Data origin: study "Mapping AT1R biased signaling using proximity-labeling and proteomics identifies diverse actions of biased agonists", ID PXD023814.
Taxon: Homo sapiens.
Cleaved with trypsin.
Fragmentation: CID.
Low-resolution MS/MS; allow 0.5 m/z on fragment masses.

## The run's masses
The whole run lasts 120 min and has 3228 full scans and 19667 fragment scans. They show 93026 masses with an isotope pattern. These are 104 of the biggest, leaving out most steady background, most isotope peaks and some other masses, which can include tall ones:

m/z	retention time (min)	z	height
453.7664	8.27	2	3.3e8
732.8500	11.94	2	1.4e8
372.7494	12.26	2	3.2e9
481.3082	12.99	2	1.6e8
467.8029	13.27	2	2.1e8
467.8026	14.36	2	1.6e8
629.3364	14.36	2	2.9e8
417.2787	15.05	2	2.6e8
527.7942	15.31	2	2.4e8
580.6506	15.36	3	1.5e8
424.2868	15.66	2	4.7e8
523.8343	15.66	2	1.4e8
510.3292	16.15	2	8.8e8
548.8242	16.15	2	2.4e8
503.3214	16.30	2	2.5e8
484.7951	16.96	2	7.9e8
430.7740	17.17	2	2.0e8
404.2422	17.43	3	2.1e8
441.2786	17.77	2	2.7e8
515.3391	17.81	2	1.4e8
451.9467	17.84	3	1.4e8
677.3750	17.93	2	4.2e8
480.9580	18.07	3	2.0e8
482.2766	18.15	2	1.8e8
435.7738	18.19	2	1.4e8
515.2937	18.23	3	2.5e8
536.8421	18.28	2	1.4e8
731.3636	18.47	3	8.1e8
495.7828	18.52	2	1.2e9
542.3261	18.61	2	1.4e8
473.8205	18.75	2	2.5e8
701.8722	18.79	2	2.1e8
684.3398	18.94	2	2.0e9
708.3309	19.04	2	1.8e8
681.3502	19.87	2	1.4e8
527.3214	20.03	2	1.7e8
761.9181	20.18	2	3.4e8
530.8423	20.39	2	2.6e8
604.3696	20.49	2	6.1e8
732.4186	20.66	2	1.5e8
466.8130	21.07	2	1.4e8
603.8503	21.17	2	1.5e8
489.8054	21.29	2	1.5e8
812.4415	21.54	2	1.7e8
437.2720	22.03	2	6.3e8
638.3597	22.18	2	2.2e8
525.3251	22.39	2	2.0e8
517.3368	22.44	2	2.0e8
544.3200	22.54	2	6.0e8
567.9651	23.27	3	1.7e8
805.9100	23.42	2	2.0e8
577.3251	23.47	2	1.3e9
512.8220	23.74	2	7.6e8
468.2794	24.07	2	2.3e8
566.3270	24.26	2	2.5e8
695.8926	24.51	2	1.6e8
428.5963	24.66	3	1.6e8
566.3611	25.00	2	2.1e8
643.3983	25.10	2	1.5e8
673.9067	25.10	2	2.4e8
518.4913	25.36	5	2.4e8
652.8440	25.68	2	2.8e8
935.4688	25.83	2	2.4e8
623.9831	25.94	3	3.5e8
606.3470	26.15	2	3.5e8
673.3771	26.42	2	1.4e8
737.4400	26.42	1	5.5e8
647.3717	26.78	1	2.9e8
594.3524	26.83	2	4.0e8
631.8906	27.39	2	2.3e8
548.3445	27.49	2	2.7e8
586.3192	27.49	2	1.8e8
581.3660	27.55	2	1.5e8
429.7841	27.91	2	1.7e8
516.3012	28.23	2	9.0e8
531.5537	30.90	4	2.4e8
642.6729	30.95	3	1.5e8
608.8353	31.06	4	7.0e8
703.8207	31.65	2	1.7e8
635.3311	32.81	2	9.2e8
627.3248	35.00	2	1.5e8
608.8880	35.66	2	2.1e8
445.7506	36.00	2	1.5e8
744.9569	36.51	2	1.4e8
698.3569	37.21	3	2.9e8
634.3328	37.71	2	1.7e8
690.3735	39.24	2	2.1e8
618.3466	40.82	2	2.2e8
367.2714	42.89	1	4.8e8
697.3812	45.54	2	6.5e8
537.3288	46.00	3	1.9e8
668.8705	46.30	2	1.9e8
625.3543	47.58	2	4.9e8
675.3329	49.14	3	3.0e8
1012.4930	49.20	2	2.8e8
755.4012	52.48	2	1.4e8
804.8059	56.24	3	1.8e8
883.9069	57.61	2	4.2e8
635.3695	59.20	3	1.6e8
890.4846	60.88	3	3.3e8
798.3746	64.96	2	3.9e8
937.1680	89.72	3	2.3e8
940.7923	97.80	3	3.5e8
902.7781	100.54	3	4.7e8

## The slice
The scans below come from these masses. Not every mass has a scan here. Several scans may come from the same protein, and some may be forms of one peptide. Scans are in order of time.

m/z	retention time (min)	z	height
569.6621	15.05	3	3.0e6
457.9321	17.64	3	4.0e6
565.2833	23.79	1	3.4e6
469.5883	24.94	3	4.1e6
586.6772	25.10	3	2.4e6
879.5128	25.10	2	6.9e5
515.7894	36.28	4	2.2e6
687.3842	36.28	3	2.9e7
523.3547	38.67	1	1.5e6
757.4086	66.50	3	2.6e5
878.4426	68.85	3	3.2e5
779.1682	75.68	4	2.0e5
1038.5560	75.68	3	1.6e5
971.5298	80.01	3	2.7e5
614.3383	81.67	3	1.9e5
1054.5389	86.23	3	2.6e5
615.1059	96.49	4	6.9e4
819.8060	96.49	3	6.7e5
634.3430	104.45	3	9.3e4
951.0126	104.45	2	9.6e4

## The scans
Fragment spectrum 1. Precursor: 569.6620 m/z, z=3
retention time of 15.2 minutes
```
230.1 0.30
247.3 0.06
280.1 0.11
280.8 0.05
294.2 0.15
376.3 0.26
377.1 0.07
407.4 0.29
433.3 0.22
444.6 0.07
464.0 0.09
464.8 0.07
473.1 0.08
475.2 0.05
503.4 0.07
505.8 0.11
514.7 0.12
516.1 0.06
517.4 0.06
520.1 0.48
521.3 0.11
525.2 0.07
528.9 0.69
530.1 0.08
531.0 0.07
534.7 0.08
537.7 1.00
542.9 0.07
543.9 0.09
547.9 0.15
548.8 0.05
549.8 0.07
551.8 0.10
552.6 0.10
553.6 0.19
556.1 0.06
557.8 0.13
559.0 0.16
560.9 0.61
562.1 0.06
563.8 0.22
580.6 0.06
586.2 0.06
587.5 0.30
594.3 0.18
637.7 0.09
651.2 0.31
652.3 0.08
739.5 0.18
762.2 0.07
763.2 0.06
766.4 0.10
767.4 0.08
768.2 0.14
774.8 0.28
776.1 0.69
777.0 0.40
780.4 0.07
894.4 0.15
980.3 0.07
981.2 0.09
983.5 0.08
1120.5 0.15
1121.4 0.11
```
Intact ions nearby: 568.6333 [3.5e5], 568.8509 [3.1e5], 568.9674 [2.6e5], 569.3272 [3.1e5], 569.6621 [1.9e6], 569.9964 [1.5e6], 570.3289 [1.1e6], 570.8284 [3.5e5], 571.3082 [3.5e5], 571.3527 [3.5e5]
Proposed peptides:
* [TMT6plex]-K[TMT6plex]PENEMSGK[TMT6plex] - near certain
Protein: LIM and calponin homology domains-containing protein 1 (LIMCH1, Q9UPQ0)
Fragment matches: y1 at 376.3 | y2 at 433.3 | y4 at 651.2 | y5 at 780.4 | y6 at 894.4 | y8 at 1120.5 | y8++ at 560.9 | b1 at 587.5 | b1++ at 294.2 | b3++ at 407.4 | b5++ at 528.9 | b6++ at 594.3 | b7++ at 637.7 | y8-H2O++ at 551.8 | y3 or b5-H2O++ at 520.1 | prec-H2O+++ at 563.8 | y1 isotope at 377.1 | y4 isotope at 652.3 | y8 isotope at 1121.4

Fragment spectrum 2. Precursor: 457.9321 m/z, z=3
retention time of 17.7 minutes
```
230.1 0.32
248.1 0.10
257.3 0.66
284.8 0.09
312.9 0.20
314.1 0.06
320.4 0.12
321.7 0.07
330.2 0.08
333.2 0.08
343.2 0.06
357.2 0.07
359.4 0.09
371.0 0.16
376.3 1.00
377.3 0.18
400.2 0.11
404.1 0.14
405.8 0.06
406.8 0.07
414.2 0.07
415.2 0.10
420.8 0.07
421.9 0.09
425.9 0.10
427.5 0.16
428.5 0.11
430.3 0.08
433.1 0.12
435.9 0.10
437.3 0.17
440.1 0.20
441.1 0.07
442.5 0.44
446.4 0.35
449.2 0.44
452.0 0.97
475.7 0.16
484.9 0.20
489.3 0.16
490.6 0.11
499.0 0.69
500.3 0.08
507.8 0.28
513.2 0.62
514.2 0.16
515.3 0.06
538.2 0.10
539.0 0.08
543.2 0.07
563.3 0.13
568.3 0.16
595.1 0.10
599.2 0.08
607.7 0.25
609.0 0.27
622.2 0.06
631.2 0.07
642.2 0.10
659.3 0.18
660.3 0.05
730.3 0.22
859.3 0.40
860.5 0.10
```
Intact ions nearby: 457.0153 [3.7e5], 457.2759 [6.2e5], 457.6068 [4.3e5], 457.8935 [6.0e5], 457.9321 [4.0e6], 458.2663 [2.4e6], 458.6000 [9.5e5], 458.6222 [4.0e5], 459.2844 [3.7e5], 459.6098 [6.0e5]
Proposed peptides:
* [TMT6plex]-LGVC[Carbamidomethyl]AEHK[TMT6plex] - near certain
Protein: Integrin beta-1 (ITGB1, P05556)
Fragment matches: y1 at 376.3 | y2 at 513.2 | y2++ at 257.3 | y3 at 642.2 | y5++ at 437.3 | b1 at 343.2 | b2 at 400.2 | b4 at 659.3 | b4++ at 330.2 | b5 at 730.3 | b6 at 859.3 | b6++ at 430.3 | b7++ at 499.0 | prec-H2O+++ at 452.0 | y1 isotope at 377.3 | y2 isotope at 514.2 | b4 isotope at 660.3 | b6 isotope at 860.5

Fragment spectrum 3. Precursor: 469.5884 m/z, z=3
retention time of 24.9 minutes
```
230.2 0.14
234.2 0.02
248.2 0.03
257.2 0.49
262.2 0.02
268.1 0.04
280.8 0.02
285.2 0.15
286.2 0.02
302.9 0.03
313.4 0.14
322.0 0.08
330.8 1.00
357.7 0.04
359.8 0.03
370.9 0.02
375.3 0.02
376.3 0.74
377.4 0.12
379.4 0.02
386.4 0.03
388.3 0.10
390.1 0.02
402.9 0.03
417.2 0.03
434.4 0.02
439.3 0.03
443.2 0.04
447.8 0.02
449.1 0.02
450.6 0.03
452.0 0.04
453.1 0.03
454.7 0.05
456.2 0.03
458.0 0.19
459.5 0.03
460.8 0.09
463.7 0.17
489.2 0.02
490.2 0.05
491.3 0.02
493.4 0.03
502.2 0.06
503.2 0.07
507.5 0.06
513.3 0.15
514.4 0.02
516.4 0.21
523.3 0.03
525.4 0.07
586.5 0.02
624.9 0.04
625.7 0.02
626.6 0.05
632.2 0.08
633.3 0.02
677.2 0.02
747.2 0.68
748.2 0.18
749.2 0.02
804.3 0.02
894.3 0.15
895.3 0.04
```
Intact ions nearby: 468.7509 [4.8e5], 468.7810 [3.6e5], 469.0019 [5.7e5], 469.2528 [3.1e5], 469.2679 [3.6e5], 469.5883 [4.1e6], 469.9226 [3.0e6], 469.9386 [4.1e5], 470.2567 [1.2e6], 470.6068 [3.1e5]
Proposed peptides:
* [TMT6plex]-C[Carbamidomethyl]IEDFHK[TMT6plex] - near certain
Protein: Lipoma-preferred partner (LPP, Q93052)
Fragment matches: y1 at 376.3 | y2 at 513.3 | y2++ at 257.2 | y3++ at 330.8 | y4++ at 388.3 | b1 at 390.1 | b2 at 503.2 | b3 at 632.2 | b4 at 747.2 | b5 at 894.3 | b6++ at 516.4 | prec-H2O+++ at 463.7 | y1 isotope at 377.4 | y2 isotope at 514.4 | b3 isotope at 633.3 | b4 isotope at 748.2 | b5 isotope at 895.3

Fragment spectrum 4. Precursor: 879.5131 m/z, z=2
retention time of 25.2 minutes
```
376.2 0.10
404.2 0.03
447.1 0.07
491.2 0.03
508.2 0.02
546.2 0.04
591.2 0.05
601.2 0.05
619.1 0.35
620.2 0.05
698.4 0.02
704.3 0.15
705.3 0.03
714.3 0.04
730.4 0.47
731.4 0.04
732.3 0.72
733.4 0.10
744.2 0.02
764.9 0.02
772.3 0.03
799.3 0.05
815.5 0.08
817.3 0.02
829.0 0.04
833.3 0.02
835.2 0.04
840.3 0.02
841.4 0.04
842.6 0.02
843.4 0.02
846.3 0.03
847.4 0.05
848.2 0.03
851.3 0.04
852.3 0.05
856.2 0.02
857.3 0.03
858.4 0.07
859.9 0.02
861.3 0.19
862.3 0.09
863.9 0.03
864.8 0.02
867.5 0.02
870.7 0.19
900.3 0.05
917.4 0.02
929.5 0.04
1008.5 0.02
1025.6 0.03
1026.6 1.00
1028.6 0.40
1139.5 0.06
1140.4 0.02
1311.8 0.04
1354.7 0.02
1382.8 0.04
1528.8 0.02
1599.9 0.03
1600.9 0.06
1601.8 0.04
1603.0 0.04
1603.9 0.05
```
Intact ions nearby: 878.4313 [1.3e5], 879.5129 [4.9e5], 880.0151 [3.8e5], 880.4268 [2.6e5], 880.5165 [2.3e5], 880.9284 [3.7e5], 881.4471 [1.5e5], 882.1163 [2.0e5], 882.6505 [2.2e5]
Proposed peptides:
* [TMT6plex]-SSSQIPAQPSVAK[TMT6plex] - near certain
Protein: Protein PRRC2C (PRRC2C, Q9Y520)
Fragment matches: y1 at 376.2 | y2 at 447.1 | y3 at 546.2 | y5 at 730.4 | y6 at 858.4 | y7 at 929.5 | y8 at 1026.6 | y9 at 1139.5 | b2 at 404.2 | b3 at 491.2 | b4 at 619.1 | b5 at 732.3 | b7 at 900.3 | b8 at 1028.6 | b12 at 1382.8 | y6-H2O at 840.3 | y6-NH3 at 841.4 | y8-H2O at 1008.5 | b4-H2O at 601.2 | b5-H2O at 714.3 | a4 at 591.2 | a5 at 704.3 | prec-H2O++ at 870.7 | b4 isotope at 620.2 | y5 isotope at 731.4 | b5 isotope at 733.4 | y9 isotope at 1140.4

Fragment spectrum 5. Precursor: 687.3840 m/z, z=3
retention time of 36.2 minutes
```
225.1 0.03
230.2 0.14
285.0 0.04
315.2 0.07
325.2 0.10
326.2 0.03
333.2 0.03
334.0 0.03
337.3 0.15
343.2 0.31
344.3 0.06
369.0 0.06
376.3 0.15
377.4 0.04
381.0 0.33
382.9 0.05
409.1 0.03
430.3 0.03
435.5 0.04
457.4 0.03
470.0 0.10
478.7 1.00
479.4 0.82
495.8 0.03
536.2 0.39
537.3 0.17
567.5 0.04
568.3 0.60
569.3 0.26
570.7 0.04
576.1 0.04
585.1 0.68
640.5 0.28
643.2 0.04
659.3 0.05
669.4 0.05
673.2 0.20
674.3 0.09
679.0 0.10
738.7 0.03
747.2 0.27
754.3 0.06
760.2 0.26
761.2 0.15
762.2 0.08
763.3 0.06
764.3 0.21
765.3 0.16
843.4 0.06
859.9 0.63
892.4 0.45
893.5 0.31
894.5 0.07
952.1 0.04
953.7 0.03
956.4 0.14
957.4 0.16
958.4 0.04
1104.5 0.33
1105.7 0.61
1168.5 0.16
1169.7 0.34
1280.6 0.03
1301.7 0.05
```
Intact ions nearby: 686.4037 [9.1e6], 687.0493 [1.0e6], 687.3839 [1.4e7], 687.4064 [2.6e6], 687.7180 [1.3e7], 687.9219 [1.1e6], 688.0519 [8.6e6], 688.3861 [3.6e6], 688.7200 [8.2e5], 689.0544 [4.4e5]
Proposed peptides:
* [TMT6plex]-LPQPVQPDPVSHC[Carbamidomethyl]K[TMT6plex] - near certain
Protein: Integrin beta-1 (ITGB1, P05556)
Fragment matches: y1 at 376.3 | y2 at 536.2 | y3 at 673.2 | y3++ at 337.3 | y4 at 760.2 | y4++ at 381.0 | y5++ at 430.3 | y6 at 956.4 | y6++ at 478.7 | y8 at 1168.5 | y8++ at 585.1 | y13++ at 859.9 | b1 at 343.2 | b3 at 568.3 | b5 at 764.3 | b6 at 892.4 | b8 at 1104.5 | a1 at 315.2 | y11++ or b5-NH3 at 747.2 | y1 isotope at 377.4 | y2 isotope at 537.3 | b3 isotope at 569.3 | y3 isotope at 674.3 | y4 isotope at 761.2 | b6 isotope at 893.5

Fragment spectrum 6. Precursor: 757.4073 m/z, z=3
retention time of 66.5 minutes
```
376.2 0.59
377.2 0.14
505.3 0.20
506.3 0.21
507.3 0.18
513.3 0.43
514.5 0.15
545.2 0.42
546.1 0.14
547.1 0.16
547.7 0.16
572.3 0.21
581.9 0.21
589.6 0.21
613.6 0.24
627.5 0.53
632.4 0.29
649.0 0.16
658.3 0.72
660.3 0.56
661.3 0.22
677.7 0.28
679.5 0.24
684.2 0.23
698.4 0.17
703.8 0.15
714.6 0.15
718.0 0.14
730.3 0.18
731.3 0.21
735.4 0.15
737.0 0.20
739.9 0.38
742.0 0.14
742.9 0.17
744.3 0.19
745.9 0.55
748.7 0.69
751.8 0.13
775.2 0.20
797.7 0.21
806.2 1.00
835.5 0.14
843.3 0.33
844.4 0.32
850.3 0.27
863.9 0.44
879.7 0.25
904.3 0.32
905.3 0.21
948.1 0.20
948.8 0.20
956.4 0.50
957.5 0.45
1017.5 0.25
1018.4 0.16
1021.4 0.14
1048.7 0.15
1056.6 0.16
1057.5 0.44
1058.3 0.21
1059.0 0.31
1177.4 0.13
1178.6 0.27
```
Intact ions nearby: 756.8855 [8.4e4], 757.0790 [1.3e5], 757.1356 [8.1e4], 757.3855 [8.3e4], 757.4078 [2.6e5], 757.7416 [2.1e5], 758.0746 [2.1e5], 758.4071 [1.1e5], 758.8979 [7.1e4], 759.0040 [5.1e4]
Against scan 3, the neutral mass is about 863.46 Da heavier. Shared peaks include that scan's y1 and y2. Shifted by that mass, divided by the ion's charge: scan 3's b6++ to 948.1 (b15++ here).
Proposed peptides:
* [TMT6plex]-TVDAGGLIHC[Carbamidomethyl]IEDFHK[TMT6plex] - near certain
Protein: Lipoma-preferred partner (LPP, Q93052)
Fragment matches: y1 at 376.2 | y2 at 513.3 | y3 at 660.3 | y4 at 775.2 | y5 at 904.3 | y6 at 1017.5 | y7 at 1177.4 | y8++ at 658.3 | y9++ at 714.6 | y13++ at 863.9 | b3 at 545.2 | b6 at 730.3 | b7 at 843.3 | b8 at 956.4 | b9++ at 547.7 | b10++ at 627.5 | b12++ at 748.7 | b13++ at 806.2 | b15++ at 948.1 | y1 isotope at 377.2 | y2 isotope at 514.5 | b3 isotope at 546.1 | y3 isotope at 661.3 | y5 isotope at 905.3 | y6 isotope at 1018.4

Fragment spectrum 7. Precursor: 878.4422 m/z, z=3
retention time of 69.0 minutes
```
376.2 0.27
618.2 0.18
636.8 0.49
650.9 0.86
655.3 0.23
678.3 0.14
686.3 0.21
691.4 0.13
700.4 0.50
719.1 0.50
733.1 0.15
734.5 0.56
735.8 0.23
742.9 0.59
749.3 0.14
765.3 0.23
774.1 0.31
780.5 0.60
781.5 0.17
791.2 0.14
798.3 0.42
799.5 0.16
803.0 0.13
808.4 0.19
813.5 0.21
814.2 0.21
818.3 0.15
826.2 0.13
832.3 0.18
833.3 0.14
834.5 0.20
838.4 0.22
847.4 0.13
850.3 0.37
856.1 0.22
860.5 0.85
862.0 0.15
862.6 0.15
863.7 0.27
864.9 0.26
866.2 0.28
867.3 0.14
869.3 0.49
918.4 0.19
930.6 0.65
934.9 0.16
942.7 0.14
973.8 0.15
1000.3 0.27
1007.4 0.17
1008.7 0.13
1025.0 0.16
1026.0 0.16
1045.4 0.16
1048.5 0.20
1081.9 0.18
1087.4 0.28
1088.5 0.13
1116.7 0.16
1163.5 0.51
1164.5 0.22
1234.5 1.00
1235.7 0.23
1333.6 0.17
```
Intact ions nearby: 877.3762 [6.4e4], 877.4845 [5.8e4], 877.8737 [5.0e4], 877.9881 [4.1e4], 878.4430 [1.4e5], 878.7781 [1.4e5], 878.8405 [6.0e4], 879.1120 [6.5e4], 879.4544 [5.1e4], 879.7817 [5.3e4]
Proposed peptides:
* [TMT6plex]-LNVVYTEDHVFSSDYYSPLR - near certain
Protein: Ras GTPase-activating protein 3 (RASA3, Q14644)
Fragment matches: y6 at 798.3 | y9 at 1087.4 | y10 at 1234.5 | y11 at 1333.6 | y12++ at 735.8 | b4 at 655.3 | b5 at 818.3 | b7 at 1048.5 | b8 at 1163.5 | b9++ at 650.9 | b10++ at 700.4 | b11++ at 774.1 | b14++ at 918.4 | b16++ at 1081.9 | b10-H2O++ at 691.4 | b12-H2O++ at 808.4 | y5-NH3 or y10++ at 618.2 | y8 or b15++ at 1000.3 | y6 isotope at 799.5 | y9 isotope at 1088.5 | b8 isotope at 1164.5 | y10 isotope at 1235.7

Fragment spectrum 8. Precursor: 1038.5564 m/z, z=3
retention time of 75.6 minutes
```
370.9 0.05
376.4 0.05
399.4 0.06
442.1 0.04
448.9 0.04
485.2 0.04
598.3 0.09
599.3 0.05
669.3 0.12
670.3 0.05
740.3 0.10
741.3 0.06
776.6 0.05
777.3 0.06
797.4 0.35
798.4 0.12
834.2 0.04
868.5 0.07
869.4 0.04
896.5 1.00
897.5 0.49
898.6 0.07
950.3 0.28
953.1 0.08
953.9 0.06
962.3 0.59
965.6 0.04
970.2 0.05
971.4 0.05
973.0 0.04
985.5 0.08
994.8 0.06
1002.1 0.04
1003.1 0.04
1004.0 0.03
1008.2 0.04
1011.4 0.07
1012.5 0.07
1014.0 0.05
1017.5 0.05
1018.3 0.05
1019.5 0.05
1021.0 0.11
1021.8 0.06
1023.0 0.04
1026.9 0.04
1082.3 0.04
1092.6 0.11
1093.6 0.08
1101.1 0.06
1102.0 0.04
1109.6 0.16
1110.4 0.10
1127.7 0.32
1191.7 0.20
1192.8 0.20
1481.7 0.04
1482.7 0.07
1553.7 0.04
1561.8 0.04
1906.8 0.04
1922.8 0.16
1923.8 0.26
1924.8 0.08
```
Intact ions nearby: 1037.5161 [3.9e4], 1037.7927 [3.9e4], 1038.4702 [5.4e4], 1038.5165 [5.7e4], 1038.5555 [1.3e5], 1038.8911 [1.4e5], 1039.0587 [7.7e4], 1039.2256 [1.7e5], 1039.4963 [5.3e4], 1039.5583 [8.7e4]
Proposed peptides:
* [TMT6plex]-AIAIAAGVPVVPGTDAPITSLHEAHEFSN - very likely
Protein: Pyruvate carboxylase, mitochondrial (PC, P11498)
Fragment matches: y8 at 970.2 | y13 at 1481.7 | y14++ at 777.3 | y18 at 1922.8 | y18++ at 962.3 | y19++ at 1011.4 | y21++ at 1109.6 | b3 at 485.2 | b4 at 598.3 | b5 at 669.3 | b6 at 740.3 | b7 at 797.4 | b8 at 896.5 | b10 at 1092.6 | b11 at 1191.7 | b15 at 1561.8 | a8 at 868.5 | b5 isotope at 670.3 | b7 isotope at 798.4 | b8 isotope at 897.5 | b10 isotope at 1093.6

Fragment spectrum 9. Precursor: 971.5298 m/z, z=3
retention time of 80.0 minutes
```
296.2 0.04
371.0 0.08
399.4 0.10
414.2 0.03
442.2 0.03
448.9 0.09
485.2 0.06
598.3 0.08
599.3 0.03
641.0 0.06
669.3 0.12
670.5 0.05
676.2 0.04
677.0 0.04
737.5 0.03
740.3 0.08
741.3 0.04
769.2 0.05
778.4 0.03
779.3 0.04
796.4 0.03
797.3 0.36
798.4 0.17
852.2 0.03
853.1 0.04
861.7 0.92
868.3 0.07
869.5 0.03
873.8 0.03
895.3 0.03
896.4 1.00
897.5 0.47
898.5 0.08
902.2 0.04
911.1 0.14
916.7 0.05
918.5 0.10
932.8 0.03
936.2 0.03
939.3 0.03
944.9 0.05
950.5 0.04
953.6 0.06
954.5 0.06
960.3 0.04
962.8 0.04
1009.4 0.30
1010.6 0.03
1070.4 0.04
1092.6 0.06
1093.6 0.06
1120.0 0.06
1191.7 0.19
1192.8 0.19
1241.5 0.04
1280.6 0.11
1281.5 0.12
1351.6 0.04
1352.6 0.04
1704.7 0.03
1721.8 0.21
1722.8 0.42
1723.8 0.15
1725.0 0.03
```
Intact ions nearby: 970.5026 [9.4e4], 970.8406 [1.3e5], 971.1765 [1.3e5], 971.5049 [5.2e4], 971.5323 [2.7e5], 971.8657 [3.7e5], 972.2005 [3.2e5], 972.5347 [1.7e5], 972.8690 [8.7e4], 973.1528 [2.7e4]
Compared with scan 8, the neutral mass is about 201.08 Da lighter. The peaks in common include scan 8's b4, b5, b6, b7, b8, b10 and b11. Moved by the same mass, divided by the ion's charge: scan 8's y8 to 769.2 (y6 here), y13 to 1280.6 (y11 here), y18 to 1721.8 (y16 here), y18++ to 861.7 (y16++ here), y19++ to 911.1 (y17++ here).
Proposed peptides:
* [TMT6plex]-AIAIAAGVPVVPGTDAPITSLHEAHEF - near certain
Protein: Pyruvate carboxylase, mitochondrial (PC, P11498)
Fragment matches: y6 at 769.2 | y9 at 1070.4 | y11 at 1280.6 | y12 at 1351.6 | y12++ at 676.2 | y16 at 1721.8 | y16++ at 861.7 | y17++ at 911.1 | y18++ at 960.3 | y19++ at 1009.4 | b2 at 414.2 | b4 at 598.3 | b5 at 669.3 | b6 at 740.3 | b6++ at 371.0 | b7 at 797.3 | b7++ at 399.4 | b8 at 896.4 | b8++ at 448.9 | b10 at 1092.6 | b11 at 1191.7 | b4 isotope at 599.3 | b5 isotope at 670.5 | b6 isotope at 741.3 | b7 isotope at 798.4 | b8 isotope at 897.5

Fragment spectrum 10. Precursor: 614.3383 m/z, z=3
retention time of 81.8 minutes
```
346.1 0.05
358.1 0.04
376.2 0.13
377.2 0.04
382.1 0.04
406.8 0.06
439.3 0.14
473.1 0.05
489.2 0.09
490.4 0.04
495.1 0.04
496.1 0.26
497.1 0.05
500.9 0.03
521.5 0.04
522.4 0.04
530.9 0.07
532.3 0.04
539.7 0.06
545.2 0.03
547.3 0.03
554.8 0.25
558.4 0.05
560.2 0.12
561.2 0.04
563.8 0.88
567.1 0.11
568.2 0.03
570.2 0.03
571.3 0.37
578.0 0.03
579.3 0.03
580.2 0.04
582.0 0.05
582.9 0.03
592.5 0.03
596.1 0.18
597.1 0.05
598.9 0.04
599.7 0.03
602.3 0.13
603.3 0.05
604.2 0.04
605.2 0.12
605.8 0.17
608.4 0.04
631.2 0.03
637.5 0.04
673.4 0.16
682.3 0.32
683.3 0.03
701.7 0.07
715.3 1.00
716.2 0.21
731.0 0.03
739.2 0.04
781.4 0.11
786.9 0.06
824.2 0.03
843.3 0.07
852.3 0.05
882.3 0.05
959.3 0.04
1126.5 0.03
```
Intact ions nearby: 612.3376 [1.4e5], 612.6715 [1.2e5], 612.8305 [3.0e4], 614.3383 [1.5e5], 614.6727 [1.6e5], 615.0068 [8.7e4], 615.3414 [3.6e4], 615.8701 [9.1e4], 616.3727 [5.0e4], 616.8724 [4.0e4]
Proposed peptides:
* [TMT6plex]-SLDGIPFTVDAGGLIH - near certain
Protein: Lipoma-preferred partner (LPP, Q93052)
Fragment matches: y4 at 439.3 | y5 at 496.1 | y6 at 567.1 | y7 at 682.3 | y8 at 781.4 | y9 at 882.3 | y11 at 1126.5 | y11++ at 563.8 | b3 at 545.2 | b4 at 602.3 | b5 at 715.3 | b11++ at 673.4 | y11-H2O++ at 554.8 | b9-H2O++ at 571.3 | y5 isotope at 497.1 | y6 isotope at 568.2 | b4 isotope at 603.3 | y7 isotope at 683.3 | b5 isotope at 716.2

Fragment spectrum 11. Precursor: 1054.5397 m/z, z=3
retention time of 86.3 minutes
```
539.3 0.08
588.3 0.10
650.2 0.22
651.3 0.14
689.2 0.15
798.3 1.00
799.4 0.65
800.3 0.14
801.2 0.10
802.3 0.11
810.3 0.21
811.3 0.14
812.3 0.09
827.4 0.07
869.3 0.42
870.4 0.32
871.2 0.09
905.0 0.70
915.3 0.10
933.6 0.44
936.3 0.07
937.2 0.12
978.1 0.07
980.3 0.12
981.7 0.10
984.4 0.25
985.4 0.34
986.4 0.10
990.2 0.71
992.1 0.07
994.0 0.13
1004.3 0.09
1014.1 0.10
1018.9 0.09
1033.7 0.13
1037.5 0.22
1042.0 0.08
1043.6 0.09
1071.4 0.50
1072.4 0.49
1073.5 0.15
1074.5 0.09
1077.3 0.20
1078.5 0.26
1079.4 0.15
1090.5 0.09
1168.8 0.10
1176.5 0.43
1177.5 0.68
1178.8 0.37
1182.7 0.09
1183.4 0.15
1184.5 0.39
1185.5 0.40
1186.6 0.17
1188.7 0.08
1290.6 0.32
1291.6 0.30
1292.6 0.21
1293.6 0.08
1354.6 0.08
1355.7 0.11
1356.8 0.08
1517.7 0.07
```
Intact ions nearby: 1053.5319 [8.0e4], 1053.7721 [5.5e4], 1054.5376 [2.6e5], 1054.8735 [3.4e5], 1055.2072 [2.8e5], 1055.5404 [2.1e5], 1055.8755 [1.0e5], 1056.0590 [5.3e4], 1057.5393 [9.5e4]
Proposed peptides:
* [TMT6plex]-C[Carbamidomethyl]FIC[Carbamidomethyl]PAVVNPEQYGIISDAPINEVAR - near certain
Protein: GTPase-activating protein and VPS9 domain-containing protein 1 (GAPVD1, Q14C86)
Fragment matches: y5 at 588.3 | y7 at 798.3 | y8 at 869.3 | y9 at 984.4 | y10 at 1071.4 | y11 at 1184.5 | y13 at 1354.6 | y14 at 1517.7 | y17++ at 936.3 | b3 at 650.2 | b4 at 810.3 | b7 at 1077.3 | b7++ at 539.3 | b9 at 1290.6 | b19++ at 1182.7 | b8 or y22++ at 1176.5 | y7 isotope at 799.4 | b9 isotope at 1291.6

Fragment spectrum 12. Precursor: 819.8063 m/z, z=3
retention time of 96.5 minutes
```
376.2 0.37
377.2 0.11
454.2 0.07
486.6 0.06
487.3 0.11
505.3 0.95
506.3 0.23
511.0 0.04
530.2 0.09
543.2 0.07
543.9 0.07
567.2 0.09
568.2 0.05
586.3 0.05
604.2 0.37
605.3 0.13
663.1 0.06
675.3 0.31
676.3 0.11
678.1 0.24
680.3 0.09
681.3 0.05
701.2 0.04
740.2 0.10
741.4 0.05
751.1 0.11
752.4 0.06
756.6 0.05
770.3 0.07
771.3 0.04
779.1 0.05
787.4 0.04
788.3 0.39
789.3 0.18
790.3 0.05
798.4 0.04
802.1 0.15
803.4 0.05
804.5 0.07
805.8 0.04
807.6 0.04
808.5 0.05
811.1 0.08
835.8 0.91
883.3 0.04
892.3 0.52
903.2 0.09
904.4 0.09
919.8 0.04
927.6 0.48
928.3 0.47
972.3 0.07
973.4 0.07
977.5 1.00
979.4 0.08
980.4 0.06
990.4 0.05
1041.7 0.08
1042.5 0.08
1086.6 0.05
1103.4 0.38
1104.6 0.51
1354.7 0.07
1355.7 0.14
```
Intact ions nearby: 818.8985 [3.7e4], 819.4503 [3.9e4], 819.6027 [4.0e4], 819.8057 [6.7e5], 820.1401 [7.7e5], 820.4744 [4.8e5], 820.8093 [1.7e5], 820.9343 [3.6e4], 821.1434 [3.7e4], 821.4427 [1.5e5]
Proposed peptides:
* [TMT6plex]-GDQPLYSIPIENILAVEK[TMT6plex] - near certain
Protein: Ras GTPase-activating protein 3 (RASA3, Q14644)
Fragment matches: y1 at 376.2 | y2 at 505.3 | y3 at 604.2 | y4 at 675.3 | y5 at 788.3 | y10 at 1354.7 | y10++ at 678.1 | b3 at 530.2 | b5 at 740.2 | b7 at 990.4 | b8 at 1103.4 | b13++ at 835.8 | b14++ at 892.3 | b15++ at 927.6 | b16++ at 977.5 | b17++ at 1041.7 | y2-H2O at 487.3 | y3-H2O at 586.3 | b7-NH3 at 973.4 | y1 isotope at 377.2 | y2 isotope at 506.3 | y3 isotope at 605.3 | y4 isotope at 676.3 | b5 isotope at 741.4 | y5 isotope at 789.3

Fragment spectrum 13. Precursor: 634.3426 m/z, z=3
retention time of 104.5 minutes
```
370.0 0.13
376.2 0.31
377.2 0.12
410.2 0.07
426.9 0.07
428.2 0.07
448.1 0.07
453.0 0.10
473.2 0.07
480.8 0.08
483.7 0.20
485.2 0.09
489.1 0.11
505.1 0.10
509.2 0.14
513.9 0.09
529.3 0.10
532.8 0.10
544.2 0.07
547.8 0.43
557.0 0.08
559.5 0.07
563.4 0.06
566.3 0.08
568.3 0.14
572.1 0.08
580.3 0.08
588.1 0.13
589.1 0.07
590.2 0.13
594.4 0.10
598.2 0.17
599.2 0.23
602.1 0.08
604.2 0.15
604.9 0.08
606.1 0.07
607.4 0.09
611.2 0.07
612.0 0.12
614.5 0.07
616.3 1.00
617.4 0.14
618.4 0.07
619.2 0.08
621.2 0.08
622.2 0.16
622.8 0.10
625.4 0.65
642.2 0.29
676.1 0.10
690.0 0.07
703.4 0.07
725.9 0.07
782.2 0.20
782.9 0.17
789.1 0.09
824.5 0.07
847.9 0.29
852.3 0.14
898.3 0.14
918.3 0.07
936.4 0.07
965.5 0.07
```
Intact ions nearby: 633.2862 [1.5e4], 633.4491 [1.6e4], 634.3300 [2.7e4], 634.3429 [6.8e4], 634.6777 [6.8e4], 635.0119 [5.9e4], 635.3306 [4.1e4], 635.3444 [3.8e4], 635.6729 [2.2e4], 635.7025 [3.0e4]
Proposed peptides:
* [TMT6plex]-FEIMGEEEIAFK[TMT6plex] - very likely
Protein: N-acetylglucosamine-1-phosphotransferase subunits alpha/beta (GNPTAB, Q3T906)
Fragment matches: y1 at 376.2 | y3 at 594.4 | y6 at 965.5 | y6++ at 483.7 | y7++ at 547.8 | y9++ at 642.2 | b6 at 936.4

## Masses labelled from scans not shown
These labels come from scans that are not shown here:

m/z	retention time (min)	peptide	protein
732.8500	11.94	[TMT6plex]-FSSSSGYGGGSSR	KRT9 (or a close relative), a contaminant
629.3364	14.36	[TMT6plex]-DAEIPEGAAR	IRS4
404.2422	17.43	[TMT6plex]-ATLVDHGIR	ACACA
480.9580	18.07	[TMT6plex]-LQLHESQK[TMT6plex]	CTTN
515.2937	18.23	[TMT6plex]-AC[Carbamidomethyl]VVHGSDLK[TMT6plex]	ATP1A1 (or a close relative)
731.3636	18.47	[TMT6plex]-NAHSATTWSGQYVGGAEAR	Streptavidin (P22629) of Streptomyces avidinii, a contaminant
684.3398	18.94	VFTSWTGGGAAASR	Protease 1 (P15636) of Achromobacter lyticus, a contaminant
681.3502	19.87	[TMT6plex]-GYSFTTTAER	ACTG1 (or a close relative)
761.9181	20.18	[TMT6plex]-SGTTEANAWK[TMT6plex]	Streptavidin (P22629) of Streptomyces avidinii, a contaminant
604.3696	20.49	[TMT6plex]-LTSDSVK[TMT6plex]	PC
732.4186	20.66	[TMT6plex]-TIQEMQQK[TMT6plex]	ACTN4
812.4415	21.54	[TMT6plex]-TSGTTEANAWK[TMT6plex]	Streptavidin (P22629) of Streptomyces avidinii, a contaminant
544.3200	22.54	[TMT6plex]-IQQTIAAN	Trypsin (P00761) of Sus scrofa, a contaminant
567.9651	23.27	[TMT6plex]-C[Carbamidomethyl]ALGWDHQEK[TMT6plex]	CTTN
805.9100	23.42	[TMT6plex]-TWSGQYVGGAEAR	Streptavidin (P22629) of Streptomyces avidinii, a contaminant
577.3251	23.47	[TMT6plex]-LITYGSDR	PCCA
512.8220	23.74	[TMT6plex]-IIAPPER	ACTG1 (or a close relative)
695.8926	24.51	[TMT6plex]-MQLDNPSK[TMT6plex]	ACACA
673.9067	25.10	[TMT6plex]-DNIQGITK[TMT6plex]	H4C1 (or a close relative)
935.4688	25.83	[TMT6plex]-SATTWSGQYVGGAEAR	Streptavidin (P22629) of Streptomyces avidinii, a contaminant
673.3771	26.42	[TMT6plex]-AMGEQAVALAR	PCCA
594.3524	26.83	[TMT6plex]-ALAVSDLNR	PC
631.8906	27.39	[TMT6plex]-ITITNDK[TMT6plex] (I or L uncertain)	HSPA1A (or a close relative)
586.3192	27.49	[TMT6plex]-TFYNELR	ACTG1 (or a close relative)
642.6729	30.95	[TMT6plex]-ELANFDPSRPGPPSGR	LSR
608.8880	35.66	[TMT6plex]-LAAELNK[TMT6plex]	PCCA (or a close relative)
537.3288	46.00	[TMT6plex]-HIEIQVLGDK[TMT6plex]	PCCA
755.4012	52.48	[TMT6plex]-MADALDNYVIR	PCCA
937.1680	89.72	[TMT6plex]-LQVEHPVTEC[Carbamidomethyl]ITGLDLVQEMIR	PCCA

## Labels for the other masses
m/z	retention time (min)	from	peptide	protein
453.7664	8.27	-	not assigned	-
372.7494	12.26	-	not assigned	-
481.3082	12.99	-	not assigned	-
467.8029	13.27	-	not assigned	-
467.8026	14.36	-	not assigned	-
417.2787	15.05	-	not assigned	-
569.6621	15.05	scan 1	[TMT6plex]-K[TMT6plex]PENEMSGK[TMT6plex]	LIMCH1
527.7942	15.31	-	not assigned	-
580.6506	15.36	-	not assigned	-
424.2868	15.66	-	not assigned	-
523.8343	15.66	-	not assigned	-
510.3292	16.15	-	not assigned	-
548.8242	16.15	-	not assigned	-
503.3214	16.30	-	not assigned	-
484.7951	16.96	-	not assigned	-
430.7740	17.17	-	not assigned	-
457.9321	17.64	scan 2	[TMT6plex]-LGVC[Carbamidomethyl]AEHK[TMT6plex]	ITGB1
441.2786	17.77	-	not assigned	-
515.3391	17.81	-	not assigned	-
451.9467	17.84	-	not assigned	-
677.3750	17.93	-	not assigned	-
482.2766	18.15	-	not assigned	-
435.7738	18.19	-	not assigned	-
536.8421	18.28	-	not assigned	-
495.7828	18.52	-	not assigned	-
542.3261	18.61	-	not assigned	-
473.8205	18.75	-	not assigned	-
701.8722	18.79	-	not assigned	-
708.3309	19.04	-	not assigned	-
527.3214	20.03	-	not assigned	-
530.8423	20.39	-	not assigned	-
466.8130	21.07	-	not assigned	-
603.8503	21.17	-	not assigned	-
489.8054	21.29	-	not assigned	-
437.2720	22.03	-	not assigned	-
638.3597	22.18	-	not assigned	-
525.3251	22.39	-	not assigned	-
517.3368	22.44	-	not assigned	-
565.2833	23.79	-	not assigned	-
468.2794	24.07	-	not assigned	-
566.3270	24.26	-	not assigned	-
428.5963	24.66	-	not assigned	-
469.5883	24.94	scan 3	[TMT6plex]-C[Carbamidomethyl]IEDFHK[TMT6plex]	LPP
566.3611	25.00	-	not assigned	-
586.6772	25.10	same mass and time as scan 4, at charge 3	[TMT6plex]-SSSQIPAQPSVAK[TMT6plex]	PRRC2C
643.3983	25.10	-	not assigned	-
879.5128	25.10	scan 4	[TMT6plex]-SSSQIPAQPSVAK[TMT6plex]	PRRC2C
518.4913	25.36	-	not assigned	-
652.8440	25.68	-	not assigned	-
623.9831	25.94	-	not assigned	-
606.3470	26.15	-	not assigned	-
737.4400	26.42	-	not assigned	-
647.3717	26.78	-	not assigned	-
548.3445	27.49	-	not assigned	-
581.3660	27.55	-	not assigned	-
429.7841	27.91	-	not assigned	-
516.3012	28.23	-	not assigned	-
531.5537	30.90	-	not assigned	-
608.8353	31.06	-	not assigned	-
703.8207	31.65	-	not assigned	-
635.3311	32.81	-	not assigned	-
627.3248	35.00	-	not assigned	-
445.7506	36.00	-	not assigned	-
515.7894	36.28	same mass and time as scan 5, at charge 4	[TMT6plex]-LPQPVQPDPVSHC[Carbamidomethyl]K[TMT6plex]	ITGB1
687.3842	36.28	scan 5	[TMT6plex]-LPQPVQPDPVSHC[Carbamidomethyl]K[TMT6plex]	ITGB1
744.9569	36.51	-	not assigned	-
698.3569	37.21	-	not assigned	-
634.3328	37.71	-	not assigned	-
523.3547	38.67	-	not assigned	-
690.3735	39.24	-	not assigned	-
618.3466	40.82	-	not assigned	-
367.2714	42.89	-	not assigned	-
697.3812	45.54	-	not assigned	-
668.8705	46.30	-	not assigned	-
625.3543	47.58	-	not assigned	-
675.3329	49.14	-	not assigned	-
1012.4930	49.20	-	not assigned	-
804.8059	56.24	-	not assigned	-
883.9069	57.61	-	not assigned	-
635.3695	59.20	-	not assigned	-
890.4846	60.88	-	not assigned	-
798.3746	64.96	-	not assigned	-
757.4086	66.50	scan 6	[TMT6plex]-TVDAGGLIHC[Carbamidomethyl]IEDFHK[TMT6plex]	LPP
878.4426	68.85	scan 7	[TMT6plex]-LNVVYTEDHVFSSDYYSPLR	RASA3
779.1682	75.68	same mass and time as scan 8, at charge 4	[TMT6plex]-AIAIAAGVPVVPGTDAPITSLHEAHEFSN	PC
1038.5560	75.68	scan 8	[TMT6plex]-AIAIAAGVPVVPGTDAPITSLHEAHEFSN	PC
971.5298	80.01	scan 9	[TMT6plex]-AIAIAAGVPVVPGTDAPITSLHEAHEF	PC
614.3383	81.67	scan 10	[TMT6plex]-SLDGIPFTVDAGGLIH	LPP
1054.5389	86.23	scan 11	[TMT6plex]-C[Carbamidomethyl]FIC[Carbamidomethyl]PAVVNPEQYGIISDAPINEVAR	GAPVD1
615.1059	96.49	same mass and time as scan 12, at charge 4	[TMT6plex]-GDQPLYSIPIENILAVEK[TMT6plex]	RASA3
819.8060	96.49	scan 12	[TMT6plex]-GDQPLYSIPIENILAVEK[TMT6plex]	RASA3
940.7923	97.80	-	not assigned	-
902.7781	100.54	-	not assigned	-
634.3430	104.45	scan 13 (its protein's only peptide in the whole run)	[TMT6plex]-FEIMGEEEIAFK[TMT6plex]	GNPTAB (rests on one peptide)
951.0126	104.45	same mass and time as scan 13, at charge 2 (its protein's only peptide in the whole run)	[TMT6plex]-FEIMGEEEIAFK[TMT6plex]	GNPTAB (rests on one peptide)

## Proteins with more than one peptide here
- Scans 2 and 5: 2 peptides of Integrin beta-1 (ITGB1, P05556). These scans cover residues 637-644 and 679-692 of its 798 residues.
- Scans 3, 6 and 10: 3 peptides of Lipoma-preferred partner (LPP, Q93052). These scans cover residues 508-530 of its 612 residues.
- Scans 7 and 12: 2 peptides of Ras GTPase-activating protein 3 (RASA3, Q14644). These scans cover residues 285-304 and 617-634 of its 834 residues.
- Scans 8 and 9: 2 peptides of Pyruvate carboxylase, mitochondrial (PC, P11498). These scans cover residues 157-185 of its 1178 residues.